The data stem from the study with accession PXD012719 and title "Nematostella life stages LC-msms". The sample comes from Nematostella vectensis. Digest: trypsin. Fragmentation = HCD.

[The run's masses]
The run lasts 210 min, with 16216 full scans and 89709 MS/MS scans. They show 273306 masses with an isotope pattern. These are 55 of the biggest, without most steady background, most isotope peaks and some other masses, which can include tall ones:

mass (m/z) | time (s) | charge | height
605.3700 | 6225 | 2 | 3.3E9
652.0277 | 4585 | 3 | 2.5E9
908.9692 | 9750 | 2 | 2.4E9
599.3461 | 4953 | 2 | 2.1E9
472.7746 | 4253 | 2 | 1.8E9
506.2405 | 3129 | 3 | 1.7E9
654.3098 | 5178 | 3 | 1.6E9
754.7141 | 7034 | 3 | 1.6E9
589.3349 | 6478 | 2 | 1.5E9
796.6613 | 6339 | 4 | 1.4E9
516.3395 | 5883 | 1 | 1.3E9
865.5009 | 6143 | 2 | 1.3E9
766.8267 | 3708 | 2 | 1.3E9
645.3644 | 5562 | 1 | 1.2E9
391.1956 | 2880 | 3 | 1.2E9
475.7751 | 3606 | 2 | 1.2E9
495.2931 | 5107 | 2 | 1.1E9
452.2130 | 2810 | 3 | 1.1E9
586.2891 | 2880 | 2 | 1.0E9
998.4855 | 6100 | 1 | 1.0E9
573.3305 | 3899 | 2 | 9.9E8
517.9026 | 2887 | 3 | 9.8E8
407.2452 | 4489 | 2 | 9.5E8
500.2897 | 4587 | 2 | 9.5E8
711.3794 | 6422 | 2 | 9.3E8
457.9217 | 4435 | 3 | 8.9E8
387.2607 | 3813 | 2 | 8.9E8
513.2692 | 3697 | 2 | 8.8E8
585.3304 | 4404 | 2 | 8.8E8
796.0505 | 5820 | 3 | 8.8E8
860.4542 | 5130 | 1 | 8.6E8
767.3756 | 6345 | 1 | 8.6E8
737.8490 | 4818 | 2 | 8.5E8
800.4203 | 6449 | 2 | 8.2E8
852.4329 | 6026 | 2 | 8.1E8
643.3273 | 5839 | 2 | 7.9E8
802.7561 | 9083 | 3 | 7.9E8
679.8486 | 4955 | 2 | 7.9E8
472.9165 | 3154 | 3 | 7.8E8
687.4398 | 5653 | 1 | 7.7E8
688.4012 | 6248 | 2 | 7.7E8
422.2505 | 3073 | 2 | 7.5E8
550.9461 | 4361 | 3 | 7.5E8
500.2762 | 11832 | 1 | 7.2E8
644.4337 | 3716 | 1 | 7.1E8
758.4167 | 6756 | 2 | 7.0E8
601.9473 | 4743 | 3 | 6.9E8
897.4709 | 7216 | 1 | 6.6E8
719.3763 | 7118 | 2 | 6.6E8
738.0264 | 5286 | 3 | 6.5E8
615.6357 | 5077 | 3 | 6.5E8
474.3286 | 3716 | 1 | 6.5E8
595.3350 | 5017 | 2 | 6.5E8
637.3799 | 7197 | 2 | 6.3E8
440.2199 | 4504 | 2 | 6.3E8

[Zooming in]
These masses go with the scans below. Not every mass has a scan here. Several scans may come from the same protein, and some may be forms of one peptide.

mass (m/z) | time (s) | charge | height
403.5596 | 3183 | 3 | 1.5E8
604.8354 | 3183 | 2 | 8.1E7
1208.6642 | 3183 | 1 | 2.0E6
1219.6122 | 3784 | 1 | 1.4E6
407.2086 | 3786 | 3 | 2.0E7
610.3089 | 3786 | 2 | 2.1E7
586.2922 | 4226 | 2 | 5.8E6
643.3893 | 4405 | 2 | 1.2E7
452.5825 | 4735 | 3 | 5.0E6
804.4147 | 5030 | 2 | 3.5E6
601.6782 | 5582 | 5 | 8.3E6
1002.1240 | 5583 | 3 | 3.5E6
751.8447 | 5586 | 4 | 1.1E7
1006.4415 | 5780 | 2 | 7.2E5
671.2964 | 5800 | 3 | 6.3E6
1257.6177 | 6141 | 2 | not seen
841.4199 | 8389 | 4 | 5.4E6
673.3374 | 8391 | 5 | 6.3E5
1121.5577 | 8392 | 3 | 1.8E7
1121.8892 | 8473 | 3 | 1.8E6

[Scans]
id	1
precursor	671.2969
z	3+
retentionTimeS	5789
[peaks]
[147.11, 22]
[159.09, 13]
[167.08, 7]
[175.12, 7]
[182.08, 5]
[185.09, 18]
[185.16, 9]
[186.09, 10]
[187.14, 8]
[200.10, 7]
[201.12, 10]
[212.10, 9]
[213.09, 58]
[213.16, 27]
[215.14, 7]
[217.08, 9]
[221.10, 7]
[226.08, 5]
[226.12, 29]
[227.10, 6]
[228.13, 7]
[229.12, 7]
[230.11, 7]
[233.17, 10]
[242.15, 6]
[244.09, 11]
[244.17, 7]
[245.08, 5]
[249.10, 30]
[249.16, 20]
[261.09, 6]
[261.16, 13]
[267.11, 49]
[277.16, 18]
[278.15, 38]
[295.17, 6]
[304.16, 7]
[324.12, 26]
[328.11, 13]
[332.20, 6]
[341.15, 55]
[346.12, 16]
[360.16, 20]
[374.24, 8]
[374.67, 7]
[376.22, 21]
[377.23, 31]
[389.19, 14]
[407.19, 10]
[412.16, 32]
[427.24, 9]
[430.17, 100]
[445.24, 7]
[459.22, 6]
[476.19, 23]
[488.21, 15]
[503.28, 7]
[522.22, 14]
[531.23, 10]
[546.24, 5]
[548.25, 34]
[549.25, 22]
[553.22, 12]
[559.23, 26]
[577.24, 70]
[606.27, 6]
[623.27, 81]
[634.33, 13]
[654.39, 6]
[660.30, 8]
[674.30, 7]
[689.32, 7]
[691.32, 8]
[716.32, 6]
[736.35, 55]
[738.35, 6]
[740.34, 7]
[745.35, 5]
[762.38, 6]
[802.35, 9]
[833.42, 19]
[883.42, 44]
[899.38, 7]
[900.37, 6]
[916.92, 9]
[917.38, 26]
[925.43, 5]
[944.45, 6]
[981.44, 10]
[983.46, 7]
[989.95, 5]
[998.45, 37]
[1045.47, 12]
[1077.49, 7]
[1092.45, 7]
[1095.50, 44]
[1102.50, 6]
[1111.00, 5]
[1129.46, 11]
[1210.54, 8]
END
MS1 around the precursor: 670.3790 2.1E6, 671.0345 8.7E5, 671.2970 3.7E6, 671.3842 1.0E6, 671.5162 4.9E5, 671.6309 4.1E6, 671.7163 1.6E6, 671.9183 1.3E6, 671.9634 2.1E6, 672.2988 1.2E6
First choice: EHYFPQDPDFITDEMK (secure)
What each peak is: 147.11: y1; 278.15: y2; 407.19: y3; 522.22: y4; 623.27: y5; 736.35: y6; 883.42: y7; 998.45: y8; 1095.50: y9; 548.25: y9(2+); 1210.54: y10; 267.11: b2; 430.17: b3; 577.24: b4; 674.30: b5; 802.35: b6; 917.38: b7; 1129.46: b9; 389.19: y3-H2O; 1077.49: y9-H2O; 249.10: b2-H2O; 412.16: b3-H2O; 559.23: b4-H2O; 899.38: b7-H2O; 549.25: a4; 185.09: int DP-CO; 187.14: int IT-CO; 213.09: int DP; 215.14: int IT; 217.08: int TD; 226.12: int PQ; 244.09: int QD; 245.08: int DE; 261.09: int EM; 328.11: int DPD; 341.15: int PQD; 346.12: int TDE; 360.16: int PDF; 488.21: int FPQD; 553.22: int PQDPD; 689.32: int PDFITD

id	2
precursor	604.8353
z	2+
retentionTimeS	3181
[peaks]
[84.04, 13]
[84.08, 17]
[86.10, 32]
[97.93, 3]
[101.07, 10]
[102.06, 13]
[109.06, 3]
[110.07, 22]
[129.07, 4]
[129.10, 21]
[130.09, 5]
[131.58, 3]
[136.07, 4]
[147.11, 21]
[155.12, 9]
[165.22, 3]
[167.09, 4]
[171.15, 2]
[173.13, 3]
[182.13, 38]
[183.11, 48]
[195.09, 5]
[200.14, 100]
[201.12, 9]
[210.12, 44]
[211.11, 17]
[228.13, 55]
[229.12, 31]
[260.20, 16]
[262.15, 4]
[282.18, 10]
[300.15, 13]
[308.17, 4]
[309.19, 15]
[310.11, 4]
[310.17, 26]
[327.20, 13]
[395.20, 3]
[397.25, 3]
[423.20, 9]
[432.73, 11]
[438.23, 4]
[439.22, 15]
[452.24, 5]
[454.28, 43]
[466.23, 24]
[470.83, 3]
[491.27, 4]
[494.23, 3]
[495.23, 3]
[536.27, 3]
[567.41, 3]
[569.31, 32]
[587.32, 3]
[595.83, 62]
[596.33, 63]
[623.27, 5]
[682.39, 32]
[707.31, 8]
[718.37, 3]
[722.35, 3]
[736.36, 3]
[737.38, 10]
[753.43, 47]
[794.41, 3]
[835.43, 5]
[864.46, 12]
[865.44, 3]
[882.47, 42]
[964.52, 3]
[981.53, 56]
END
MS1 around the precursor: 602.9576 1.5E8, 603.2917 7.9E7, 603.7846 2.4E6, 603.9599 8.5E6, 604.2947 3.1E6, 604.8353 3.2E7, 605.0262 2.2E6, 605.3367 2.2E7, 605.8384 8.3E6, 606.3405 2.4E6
First choice: QVVEAIDGHIK (secure)
What each peak is: 147.11: y1; 260.20: y2; 397.25: y3; 454.28: y4; 569.31: y5; 682.39: y6; 753.43: y7; 882.47: y8; 981.53: y9; 491.27: y9(2+); 228.13: b2; 327.20: b3; 129.10: y1-H2O; 130.09: y1-NH3; 864.46: y8-H2O; 865.44: y8-NH3; 432.73: y8-H2O(2+); 210.12: b2-H2O; 211.11: b2-NH3; 309.19: b3-H2O; 310.17: b3-NH3; 438.23: b4-H2O; 439.22: b4-NH3; 737.38: b7-H2O; 794.41: b8-H2O; 466.23: b9-H2O(2+); 101.07: a1; 200.14: a2; 595.83: parent-H2O(2+); 167.09: int GH-CO; 195.09: int GH; 201.12: int VE-CO; 229.12: int VE; 300.15: int VEA; 308.17: int GHI; 310.11: int DGH; 423.20: int IDGH; 84.04: imm E-H2O; 84.08: imm K-NH3; 86.10: imm L/I; 102.06: imm E; 110.07: imm H; 596.33: parent-H2O(2+) M+1

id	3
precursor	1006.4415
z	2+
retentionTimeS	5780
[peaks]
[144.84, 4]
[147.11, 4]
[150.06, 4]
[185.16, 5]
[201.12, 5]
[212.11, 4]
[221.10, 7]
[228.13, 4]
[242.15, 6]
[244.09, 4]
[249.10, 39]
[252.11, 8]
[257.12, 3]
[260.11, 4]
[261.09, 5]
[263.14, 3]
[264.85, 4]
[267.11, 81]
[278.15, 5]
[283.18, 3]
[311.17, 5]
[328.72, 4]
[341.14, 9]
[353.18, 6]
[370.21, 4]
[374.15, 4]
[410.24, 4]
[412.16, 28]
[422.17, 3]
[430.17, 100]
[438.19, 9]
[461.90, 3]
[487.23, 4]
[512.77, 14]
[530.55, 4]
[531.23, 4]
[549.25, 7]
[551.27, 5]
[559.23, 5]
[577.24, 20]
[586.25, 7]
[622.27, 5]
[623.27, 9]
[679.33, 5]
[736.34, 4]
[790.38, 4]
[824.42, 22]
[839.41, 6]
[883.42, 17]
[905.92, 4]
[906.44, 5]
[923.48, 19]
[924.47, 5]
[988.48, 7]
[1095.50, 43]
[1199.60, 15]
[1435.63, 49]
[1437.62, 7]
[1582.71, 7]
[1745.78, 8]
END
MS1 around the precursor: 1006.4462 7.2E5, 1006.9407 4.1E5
Same neutral mass as scan 1, at another charge and at about the same time. Shared peaks include scan 1's b3, b4, y1, y2, y5, y6, y7 and y9.
First choice: EHYFPQDPDFITDEMK (secure)
What each peak is: 147.11: y1; 278.15: y2; 623.27: y5; 736.34: y6; 883.42: y7; 1095.50: y9; 1435.63: y12; 1582.71: y13; 1745.78: y14; 267.11: b2; 430.17: b3; 577.24: b4; 249.10: b2-H2O; 412.16: b3-H2O; 559.23: b4-H2O; 549.25: a4; 244.09: int QD; 261.09: int EM; 341.14: int PQD

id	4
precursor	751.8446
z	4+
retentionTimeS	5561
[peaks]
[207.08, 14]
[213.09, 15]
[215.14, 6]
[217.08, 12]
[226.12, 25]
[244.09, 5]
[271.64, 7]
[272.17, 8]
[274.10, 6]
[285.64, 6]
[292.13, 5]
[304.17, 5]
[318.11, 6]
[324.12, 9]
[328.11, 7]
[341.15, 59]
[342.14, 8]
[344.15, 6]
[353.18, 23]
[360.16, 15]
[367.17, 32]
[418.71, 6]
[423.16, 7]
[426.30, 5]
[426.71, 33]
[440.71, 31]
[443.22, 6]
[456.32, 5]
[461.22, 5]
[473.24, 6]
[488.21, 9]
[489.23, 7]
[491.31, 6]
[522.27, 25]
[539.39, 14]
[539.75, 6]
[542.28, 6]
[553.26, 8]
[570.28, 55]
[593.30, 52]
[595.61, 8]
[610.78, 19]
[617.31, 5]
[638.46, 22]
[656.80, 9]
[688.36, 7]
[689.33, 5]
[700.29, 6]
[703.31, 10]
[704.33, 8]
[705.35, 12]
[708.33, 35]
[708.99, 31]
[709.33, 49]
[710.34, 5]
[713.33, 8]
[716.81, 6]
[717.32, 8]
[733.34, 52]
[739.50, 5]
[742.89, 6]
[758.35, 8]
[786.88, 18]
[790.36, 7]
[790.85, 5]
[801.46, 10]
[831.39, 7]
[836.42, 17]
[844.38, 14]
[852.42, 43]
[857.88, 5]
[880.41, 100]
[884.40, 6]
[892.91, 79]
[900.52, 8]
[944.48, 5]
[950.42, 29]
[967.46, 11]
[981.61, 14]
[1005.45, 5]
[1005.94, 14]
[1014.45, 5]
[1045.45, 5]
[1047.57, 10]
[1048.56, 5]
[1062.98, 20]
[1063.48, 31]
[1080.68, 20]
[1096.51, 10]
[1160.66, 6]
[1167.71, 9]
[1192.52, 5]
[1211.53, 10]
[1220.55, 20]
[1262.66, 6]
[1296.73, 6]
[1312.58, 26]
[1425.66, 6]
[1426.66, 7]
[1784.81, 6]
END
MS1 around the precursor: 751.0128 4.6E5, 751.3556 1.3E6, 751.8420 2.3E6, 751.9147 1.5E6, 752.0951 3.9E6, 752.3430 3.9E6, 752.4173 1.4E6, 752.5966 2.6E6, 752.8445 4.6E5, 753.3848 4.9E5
First choice: FREHYFPQDPDFITDEMKDAPSYR (secure)
What each peak is: 522.27: y4; 593.30: y5; 708.33: y6; 836.42: y7; 418.71: y7(2+); 967.46: y8; 1096.51: y9; 1211.53: y10; 1312.58: y11; 656.80: y11(2+); 1425.66: y12; 713.33: y12(2+); 786.88: y13(2+); 844.38: y14(2+); 1784.81: y15; 892.91: y15(2+); 595.61: y15(3+); 950.42: y16(2+); 1014.45: y17(2+); 1062.98: y18(2+); 708.99: y18(3+); 304.17: b2; 570.28: b4; 285.64: b4(2+); 733.34: b5; 367.17: b5(2+); 880.41: b6; 440.71: b6(2+); 489.23: b7(2+); 553.26: b8(2+); 1220.55: b9; 610.78: b9(2+); 716.81: b11(2+); 790.36: b12(2+); 539.75: y9-H2O(2+); 704.33: y12-H2O(2+); 884.40: y15-NH3(2+); 1005.45: y17-H2O(2+); 1005.94: y17-NH3(2+); 542.28: a4; 705.35: a5; 852.42: a6; 213.09: int DP; 215.14: int IT; 217.08: int TD; 226.12: int PQ; 244.09: int QD; 328.11: int DPD; 341.15: int PQD; 360.16: int PDF; 473.24: int PDFI; 700.29: int PQDPDF; 709.33: y18(3+) M+1; 717.32: b11(2+) M+1; 1063.48: y18(2+) M+1; 1426.66: y12 M+1

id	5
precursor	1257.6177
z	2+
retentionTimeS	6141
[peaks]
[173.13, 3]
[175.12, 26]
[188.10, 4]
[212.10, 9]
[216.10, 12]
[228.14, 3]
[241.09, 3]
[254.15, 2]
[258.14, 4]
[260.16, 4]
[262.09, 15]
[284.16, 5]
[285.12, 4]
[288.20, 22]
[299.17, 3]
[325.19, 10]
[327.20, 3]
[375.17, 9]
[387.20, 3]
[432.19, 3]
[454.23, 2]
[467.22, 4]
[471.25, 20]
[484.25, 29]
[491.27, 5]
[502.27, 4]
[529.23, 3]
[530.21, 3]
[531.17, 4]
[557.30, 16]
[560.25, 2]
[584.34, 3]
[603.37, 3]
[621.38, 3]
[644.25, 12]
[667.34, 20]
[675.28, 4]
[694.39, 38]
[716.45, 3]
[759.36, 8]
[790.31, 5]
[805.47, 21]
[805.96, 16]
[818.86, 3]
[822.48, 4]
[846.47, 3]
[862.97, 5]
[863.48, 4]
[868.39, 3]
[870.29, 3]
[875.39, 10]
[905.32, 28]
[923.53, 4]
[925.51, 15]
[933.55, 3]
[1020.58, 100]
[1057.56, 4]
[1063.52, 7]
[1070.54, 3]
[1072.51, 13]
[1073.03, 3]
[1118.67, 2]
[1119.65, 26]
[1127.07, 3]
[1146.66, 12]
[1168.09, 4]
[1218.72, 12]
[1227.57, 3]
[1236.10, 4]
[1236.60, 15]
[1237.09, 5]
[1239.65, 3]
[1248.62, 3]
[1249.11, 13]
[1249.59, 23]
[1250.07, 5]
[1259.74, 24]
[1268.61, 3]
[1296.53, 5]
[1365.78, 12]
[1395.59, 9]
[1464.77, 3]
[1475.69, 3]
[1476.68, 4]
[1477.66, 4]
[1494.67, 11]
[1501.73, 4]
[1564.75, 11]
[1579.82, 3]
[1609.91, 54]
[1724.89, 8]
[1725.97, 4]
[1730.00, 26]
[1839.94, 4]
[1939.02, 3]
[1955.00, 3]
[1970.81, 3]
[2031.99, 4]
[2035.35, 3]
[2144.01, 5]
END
First choice: TC[Carbamidomethyl]LGQDDDPFFVVPTKPLPPDR (secure)
What each peak is: 175.12: y1; 387.20: y3; 484.25: y4; 694.39: y6; 822.48: y7; 923.53: y8; 1020.58: y9; 1119.65: y10; 1218.72: y11; 1365.78: y12; 1609.91: y14; 805.47: y14(2+); 862.97: y15(2+); 1839.94: y16; 1955.00: y17; 1070.54: y19(2+); 1127.07: y20(2+); 262.09: b2; 375.17: b3; 432.19: b4; 560.25: b5; 675.28: b6; 790.31: b7; 905.32: b8; 1296.53: b11; 1395.59: b12; 1494.67: b13; 467.22: y4-NH3; 1477.66: b13-NH3; 1248.62: parent-H2O(2+); 1249.11: parent-NH3(2+); 299.17: int LGQ; 327.20: int PTK; 491.27: int PFFV

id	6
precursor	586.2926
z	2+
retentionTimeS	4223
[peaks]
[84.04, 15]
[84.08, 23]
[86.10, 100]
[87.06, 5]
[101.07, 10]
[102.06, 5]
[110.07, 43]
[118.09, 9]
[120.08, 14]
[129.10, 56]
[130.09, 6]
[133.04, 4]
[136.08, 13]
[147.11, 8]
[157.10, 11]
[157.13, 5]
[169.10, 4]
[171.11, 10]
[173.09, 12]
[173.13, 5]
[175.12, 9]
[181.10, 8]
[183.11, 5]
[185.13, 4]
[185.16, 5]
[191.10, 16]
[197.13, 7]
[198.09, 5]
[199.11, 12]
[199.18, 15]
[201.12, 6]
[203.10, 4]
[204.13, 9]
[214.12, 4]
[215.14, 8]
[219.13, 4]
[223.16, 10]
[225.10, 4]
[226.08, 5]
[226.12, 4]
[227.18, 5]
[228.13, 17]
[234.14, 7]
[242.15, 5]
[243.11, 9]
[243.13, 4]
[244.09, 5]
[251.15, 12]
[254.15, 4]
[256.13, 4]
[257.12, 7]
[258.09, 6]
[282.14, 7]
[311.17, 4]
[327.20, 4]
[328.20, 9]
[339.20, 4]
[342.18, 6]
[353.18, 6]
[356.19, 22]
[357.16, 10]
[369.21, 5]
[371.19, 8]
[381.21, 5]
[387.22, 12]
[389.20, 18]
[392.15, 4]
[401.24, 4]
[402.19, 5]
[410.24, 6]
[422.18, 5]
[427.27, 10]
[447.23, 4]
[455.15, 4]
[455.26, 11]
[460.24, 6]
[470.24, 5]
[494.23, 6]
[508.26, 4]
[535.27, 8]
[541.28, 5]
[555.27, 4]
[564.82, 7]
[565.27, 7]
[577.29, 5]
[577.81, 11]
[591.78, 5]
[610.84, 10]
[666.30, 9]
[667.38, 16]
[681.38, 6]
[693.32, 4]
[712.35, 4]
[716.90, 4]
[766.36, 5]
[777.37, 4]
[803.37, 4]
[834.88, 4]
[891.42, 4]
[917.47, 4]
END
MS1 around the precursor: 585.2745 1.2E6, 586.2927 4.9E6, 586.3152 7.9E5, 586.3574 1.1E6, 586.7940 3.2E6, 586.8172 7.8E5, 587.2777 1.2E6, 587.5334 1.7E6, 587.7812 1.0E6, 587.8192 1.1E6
First choice: QNPC[Carbamidomethyl]VLAPTTA (uncertain)
What each peak is: 191.10: y2; 389.20: y4; 460.24: y5; 243.11: b2; 173.09: y2-H2O; 371.19: y4-H2O; 225.10: b2-H2O; 226.08: b2-NH3; 766.36: b7-NH3; 101.07: a1; 577.29: parent-H2O(2+); 357.16: int PC[Carbamidomethyl]V; 470.24: int PC[Carbamidomethyl]VL; 541.28: int PC[Carbamidomethyl]VLA; 84.04: imm Q-NH3; 86.10: imm L/I; 87.06: imm N; 133.04: imm C(cam)

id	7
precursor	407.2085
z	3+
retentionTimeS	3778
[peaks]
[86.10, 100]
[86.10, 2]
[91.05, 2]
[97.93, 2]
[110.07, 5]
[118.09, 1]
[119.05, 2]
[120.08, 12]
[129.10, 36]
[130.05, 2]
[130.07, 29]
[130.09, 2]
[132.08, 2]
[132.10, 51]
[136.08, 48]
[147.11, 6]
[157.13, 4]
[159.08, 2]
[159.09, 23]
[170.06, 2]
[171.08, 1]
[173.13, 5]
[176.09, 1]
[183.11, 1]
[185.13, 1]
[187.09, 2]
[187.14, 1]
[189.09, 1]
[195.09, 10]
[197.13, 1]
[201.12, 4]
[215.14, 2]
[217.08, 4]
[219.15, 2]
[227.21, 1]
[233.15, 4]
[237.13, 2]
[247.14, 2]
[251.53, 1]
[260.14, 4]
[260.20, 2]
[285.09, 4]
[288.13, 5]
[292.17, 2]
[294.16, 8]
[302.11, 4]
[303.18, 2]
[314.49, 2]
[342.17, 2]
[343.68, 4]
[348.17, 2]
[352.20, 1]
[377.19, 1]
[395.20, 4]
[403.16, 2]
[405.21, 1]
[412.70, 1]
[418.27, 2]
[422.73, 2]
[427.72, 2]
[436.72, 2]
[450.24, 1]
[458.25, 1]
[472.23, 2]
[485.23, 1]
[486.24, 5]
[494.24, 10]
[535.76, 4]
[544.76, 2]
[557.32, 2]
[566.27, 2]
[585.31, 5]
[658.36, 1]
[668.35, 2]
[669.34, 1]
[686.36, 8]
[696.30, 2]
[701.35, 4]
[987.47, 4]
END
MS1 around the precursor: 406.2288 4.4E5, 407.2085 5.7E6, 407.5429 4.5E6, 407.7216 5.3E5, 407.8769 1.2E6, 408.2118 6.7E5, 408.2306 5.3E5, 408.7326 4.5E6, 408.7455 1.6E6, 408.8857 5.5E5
First choice: YKGHVTWDTL (secure)
What each peak is: 132.10: y1; 233.15: y2; 348.17: y3; 292.17: b2; 585.31: b5; 686.36: b6; 343.68: b6(2+); 436.72: b7(2+); 987.47: b8; 494.24: b8(2+); 544.76: b9(2+); 215.14: y2-H2O; 668.35: b6-H2O; 669.34: b6-NH3; 427.72: b7-H2O(2+); 485.23: b8-H2O(2+); 535.76: b9-H2O(2+); 557.32: a5; 173.13: int VT-CO; 183.11: int VT-H2O; 189.09: int DT-CO; 195.09: int GH; 201.12: int VT; 217.08: int DT; 237.13: int HV; 260.14: int TW-CO; 288.13: int TW; 294.16: int GHV; 302.11: int WD; 395.20: int GHVT; 403.16: int TWD; 86.10: imm L/I; 110.07: imm H; 136.08: imm Y; 159.09: imm W

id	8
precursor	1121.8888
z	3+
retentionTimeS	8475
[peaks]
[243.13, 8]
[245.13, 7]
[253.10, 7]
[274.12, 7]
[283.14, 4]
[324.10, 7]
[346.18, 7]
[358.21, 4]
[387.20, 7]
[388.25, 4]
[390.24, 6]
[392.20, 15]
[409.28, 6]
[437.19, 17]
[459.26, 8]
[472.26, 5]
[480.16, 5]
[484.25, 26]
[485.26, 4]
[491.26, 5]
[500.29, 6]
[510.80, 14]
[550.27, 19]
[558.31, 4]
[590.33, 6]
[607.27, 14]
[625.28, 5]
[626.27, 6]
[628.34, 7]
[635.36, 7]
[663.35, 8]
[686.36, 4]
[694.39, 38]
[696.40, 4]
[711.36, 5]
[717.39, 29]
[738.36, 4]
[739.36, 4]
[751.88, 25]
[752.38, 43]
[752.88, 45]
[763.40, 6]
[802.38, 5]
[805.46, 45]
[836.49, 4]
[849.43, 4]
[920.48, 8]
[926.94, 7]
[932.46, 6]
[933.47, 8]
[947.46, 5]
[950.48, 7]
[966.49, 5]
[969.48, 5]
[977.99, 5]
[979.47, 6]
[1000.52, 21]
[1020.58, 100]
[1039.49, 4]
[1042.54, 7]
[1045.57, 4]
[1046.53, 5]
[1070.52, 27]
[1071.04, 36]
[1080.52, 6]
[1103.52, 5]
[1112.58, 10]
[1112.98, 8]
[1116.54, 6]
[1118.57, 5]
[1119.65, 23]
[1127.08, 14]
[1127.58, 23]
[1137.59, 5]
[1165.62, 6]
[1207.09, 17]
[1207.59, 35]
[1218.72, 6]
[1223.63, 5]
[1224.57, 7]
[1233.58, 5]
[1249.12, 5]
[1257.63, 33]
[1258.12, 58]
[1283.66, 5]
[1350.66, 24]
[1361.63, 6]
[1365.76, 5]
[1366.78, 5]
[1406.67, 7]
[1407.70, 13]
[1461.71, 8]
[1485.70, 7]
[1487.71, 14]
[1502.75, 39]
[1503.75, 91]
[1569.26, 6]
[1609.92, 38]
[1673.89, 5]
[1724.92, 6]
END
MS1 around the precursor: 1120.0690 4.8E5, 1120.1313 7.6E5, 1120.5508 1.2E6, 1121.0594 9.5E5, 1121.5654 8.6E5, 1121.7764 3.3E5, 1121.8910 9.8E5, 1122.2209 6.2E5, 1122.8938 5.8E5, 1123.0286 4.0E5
Relative to scan 5, the neutral mass is about 849.42 Da heavier. The peaks in common include scan 5's y4, y6, y9, y10, y11, y12, y14 and y14(2+).
First choice: LLYC[Carbamidomethyl]LWTC[Carbamidomethyl]LGQ[Deamidated]DDDPFFVVPTKPLPPDR (probable)
What each peak is: 387.20: y3; 484.25: y4; 694.39: y6; 1020.58: y9; 510.80: y9(2+); 1119.65: y10; 1218.72: y11; 1365.76: y12; 1609.92: y14; 805.46: y14(2+); 1724.92: y15; 920.48: y16(2+); 977.99: y17(2+); 1042.54: y18(2+); 1071.04: y19(2+); 1127.58: y20(2+); 1207.59: y21(2+); 1258.12: y22(2+); 1407.70: y24(2+); 1487.71: y25(2+); 1569.26: y26(2+); 390.24: b3; 550.27: b4; 663.35: b5; 849.43: b6; 950.48: b7; 969.48: y17-NH3(2+); 1118.57: y20-H2O(2+); 1249.12: y22-H2O(2+); 932.46: b7-H2O; 635.36: a5; 245.13: int PF; 274.12: int C[Carbamidomethyl]L; 324.10: int YC[Carbamidomethyl]; 392.20: int PFF; 437.19: int LYC[Carbamidomethyl]; 491.26: int PFFV; 590.33: int PFFVV; 1366.78: y12 M+1

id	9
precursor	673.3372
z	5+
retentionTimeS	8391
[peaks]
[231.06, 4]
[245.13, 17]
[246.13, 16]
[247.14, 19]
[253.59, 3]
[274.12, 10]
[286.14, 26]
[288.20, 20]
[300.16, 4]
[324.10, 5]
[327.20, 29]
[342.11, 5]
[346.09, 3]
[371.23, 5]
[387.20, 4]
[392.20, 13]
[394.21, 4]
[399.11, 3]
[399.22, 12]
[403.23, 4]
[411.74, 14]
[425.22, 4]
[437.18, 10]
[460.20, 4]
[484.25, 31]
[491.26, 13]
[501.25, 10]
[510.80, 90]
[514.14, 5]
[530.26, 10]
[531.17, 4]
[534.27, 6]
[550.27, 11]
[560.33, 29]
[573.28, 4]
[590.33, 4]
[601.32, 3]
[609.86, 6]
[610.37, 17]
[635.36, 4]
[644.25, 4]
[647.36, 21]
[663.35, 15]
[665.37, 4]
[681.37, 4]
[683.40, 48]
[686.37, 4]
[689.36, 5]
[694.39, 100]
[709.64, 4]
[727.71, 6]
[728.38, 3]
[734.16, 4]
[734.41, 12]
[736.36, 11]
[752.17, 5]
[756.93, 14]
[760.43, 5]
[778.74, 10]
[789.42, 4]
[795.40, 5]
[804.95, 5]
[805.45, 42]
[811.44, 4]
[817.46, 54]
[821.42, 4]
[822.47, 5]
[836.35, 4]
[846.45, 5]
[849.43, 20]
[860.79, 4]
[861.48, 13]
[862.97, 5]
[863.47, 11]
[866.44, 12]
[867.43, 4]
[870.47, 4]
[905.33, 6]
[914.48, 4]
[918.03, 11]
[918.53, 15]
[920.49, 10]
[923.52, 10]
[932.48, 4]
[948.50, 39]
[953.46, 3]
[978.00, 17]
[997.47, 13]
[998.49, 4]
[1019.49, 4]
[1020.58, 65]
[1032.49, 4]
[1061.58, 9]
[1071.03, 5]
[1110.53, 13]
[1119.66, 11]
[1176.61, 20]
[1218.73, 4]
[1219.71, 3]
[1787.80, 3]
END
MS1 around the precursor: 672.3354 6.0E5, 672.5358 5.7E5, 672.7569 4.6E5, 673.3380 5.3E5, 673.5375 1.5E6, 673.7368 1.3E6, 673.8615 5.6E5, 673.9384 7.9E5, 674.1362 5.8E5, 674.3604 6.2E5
Against scan 8, this peptide measures about 0.99 Da lighter. Recurring here: that scan's y6, y9, y9(2+), y10, y11, y14(2+), y16(2+) and y17(2+).
First choice: LLYC[Carbamidomethyl]LWTC[Carbamidomethyl]LGQDDDPFFVVPTKPLPPDR (secure)
What each peak is: 387.20: y3; 484.25: y4; 694.39: y6; 822.47: y7; 411.74: y7(2+); 923.52: y8; 1020.58: y9; 510.80: y9(2+); 1119.66: y10; 560.33: y10(2+); 1218.73: y11; 609.86: y11(2+); 683.40: y12(2+); 756.93: y13(2+); 805.45: y14(2+); 862.97: y15(2+); 920.49: y16(2+); 978.00: y17(2+); 550.27: b4; 663.35: b5; 849.43: b6; 1110.53: b8; 403.23: y7-NH3(2+); 932.48: b7-H2O; 635.36: a5; 231.06: int DD; 245.13: int PF; 246.13: int C[Carbamidomethyl]L-CO; 247.14: int FV; 274.12: int C[Carbamidomethyl]L; 324.10: int YC[Carbamidomethyl]; 327.20: int PTK; 346.09: int DDD; 392.20: int PFF; 394.21: int FFV; 437.18: int LYC[Carbamidomethyl]; 460.20: int C[Carbamidomethyl]LW; 491.26: int PFFV; 590.33: int PFFVV

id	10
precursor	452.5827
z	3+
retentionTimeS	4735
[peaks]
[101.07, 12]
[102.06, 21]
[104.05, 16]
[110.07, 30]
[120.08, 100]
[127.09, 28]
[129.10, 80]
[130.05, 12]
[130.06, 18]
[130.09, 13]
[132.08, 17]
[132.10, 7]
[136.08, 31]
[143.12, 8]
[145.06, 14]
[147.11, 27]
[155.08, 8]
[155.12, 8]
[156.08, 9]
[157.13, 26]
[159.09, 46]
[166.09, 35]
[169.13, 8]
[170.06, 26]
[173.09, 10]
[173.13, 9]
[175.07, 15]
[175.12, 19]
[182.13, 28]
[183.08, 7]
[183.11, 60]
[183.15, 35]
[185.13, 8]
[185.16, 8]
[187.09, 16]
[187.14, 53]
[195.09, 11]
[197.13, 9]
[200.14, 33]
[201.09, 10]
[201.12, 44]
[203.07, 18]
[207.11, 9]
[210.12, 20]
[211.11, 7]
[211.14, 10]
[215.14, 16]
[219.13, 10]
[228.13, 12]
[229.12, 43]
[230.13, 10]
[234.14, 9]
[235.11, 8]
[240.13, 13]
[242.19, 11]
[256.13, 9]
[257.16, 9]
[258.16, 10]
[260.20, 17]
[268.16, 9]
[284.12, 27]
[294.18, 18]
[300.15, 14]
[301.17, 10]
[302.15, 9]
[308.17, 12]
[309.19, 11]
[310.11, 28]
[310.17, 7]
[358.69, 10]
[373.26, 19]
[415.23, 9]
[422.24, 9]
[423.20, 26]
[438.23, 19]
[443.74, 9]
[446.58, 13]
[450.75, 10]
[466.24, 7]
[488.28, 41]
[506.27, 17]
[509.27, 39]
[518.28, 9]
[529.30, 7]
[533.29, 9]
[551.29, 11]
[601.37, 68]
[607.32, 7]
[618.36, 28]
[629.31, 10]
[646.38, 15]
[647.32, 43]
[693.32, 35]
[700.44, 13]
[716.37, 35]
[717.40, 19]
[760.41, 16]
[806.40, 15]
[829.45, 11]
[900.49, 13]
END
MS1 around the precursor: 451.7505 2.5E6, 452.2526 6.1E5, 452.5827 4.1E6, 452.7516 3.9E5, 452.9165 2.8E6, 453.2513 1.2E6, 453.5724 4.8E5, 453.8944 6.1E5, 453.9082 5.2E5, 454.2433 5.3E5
Relative to scan 2, the neutral mass is about 147.07 Da heavier. Shared peaks include that scan's b2. Shifted by that mass: scan 2's y1 to 294.18 (y2 here), y5 to 716.37 (y6 here), y6 to 829.45 (y7 here), y7 to 900.49 (y8 here).
First choice: QVVEAIDGHIKF (secure)
What each peak is: 166.09: y1; 294.18: y2; 301.17: y5(2+); 716.37: y6; 358.69: y6(2+); 829.45: y7; 415.23: y7(2+); 900.49: y8; 450.75: y8(2+); 228.13: b2; 506.27: y9-H2O(2+); 210.12: b2-H2O; 211.11: b2-NH3; 309.19: b3-H2O; 438.23: b4-H2O; 509.27: b5-H2O; 466.24: b9-H2O(2+); 101.07: a1; 200.14: a2; 446.58: parent-H2O(3+); 300.15: int VEA; 308.17: int GHI; 310.11: int DGH; 423.20: int IDGH; 102.06: imm E; 110.07: imm H; 120.08: imm F

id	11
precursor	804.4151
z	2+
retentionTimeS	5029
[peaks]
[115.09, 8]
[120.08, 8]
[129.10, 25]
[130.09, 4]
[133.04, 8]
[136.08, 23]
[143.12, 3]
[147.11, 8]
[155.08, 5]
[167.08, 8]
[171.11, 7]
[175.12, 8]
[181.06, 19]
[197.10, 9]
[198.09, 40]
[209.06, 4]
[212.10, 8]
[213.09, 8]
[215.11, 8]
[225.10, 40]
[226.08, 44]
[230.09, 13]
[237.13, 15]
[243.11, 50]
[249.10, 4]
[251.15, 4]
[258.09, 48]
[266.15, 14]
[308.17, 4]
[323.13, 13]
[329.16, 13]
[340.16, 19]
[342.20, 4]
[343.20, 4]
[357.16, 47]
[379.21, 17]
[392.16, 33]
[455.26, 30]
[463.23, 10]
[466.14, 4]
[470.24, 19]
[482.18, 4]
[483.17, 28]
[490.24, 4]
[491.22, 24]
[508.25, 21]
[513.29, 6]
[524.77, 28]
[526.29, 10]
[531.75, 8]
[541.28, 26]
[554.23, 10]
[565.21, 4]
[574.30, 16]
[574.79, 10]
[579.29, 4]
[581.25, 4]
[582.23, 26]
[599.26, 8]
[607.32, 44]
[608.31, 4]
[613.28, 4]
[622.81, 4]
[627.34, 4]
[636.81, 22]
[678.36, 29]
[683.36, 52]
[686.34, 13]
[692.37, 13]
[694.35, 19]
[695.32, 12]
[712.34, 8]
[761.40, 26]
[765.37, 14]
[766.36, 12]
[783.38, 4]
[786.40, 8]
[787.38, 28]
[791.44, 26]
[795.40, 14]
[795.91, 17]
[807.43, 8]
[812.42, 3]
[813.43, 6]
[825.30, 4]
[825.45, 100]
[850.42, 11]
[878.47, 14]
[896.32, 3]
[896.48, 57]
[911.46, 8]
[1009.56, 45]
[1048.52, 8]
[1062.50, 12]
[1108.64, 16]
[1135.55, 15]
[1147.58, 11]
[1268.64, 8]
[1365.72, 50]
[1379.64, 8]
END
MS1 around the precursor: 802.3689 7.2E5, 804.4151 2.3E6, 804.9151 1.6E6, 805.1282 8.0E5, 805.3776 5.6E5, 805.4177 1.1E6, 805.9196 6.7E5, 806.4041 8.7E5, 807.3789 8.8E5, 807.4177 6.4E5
First choice: QNPC[Carbamidomethyl]VLAPTTAHVSL (secure)
What each peak is: 455.26: y4; 526.29: y5; 627.34: y6; 825.45: y8; 896.48: y9; 1009.56: y10; 1108.64: y11; 1365.72: y13; 683.36: y13(2+); 243.11: b2; 340.16: b3; 599.26: b5; 712.34: b6; 783.38: b7; 807.43: y8-H2O; 878.47: y9-H2O; 225.10: b2-H2O; 226.08: b2-NH3; 323.13: b3-NH3; 482.18: b4-H2O; 483.17: b4-NH3; 581.25: b5-H2O; 582.23: b5-NH3; 695.32: b6-NH3; 765.37: b7-H2O; 766.36: b7-NH3; 1135.55: b11-H2O; 636.81: b12-H2O(2+); 686.34: b13-H2O(2+); 215.11: a2; 795.40: parent-H2O(2+); 795.91: parent-NH3(2+); 212.10: int NP; 230.09: int PC[Carbamidomethyl]-CO; 237.13: int HV; 258.09: int PC[Carbamidomethyl]; 308.17: int AHV; 357.16: int PC[Carbamidomethyl]V; 470.24: int PC[Carbamidomethyl]VL; 508.25: int PTTAH; 541.28: int PC[Carbamidomethyl]VLA; 607.32: int PTTAHV; 133.04: imm C(cam)

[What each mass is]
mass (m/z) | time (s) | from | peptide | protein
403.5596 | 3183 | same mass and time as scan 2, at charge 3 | QVVEAIDGHIK | Uncharacterized protein (A7S7J4)
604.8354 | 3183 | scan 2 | QVVEAIDGHIK | Uncharacterized protein (A7S7J4)
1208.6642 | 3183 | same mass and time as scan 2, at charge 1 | QVVEAIDGHIK | Uncharacterized protein (A7S7J4)
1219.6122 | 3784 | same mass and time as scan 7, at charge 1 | YKGHVTWDTL | Uncharacterized protein (A7S7J4)
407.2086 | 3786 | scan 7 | YKGHVTWDTL | Uncharacterized protein (A7S7J4)
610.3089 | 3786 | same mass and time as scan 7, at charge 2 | YKGHVTWDTL | Uncharacterized protein (A7S7J4)
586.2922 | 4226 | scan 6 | QNPC[Carbamidomethyl]VLAPTTA (uncertain) | a variant or close relative of Uncharacterized protein (A7S7J4), if the peptide is right
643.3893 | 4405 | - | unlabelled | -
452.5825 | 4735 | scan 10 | QVVEAIDGHIKF | Uncharacterized protein (A7S7J4)
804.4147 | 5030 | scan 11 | QNPC[Carbamidomethyl]VLAPTTAHVSL | a variant or close relative of Uncharacterized protein (A7S7J4)
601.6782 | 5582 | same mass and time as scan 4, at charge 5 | FREHYFPQDPDFITDEMKDAPSYR | Uncharacterized protein (A7S7J4)
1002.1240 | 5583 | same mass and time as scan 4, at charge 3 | FREHYFPQDPDFITDEMKDAPSYR | Uncharacterized protein (A7S7J4)
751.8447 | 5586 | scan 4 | FREHYFPQDPDFITDEMKDAPSYR | Uncharacterized protein (A7S7J4)
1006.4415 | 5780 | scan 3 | EHYFPQDPDFITDEMK | Uncharacterized protein (A7S7J4)
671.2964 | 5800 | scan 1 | EHYFPQDPDFITDEMK | Uncharacterized protein (A7S7J4)
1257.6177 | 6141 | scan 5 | TC[Carbamidomethyl]LGQDDDPFFVVPTKPLPPDR | a variant or close relative of Uncharacterized protein (A7S7J4)
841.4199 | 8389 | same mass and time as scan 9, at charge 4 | LLYC[Carbamidomethyl]LWTC[Carbamidomethyl]LGQDDDPFFVVPTKPLPPDR | a variant or close relative of Uncharacterized protein (A7S7J4)
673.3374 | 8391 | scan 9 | LLYC[Carbamidomethyl]LWTC[Carbamidomethyl]LGQDDDPFFVVPTKPLPPDR | a variant or close relative of Uncharacterized protein (A7S7J4)
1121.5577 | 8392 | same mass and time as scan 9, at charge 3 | LLYC[Carbamidomethyl]LWTC[Carbamidomethyl]LGQDDDPFFVVPTKPLPPDR | a variant or close relative of Uncharacterized protein (A7S7J4)
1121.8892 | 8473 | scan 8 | LLYC[Carbamidomethyl]LWTC[Carbamidomethyl]LGQ[Deamidated]DDDPFFVVPTKPLPPDR | a variant or close relative of Uncharacterized protein (A7S7J4)

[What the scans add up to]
- Scans 1, 2, 3, 4, 5, 7, 8, 9, 10 and 11: 8 peptides of Uncharacterized protein (NEMVEDRAFT_v1g70058, A7S7J4) or of its close relatives. Scan 6 may belong here too.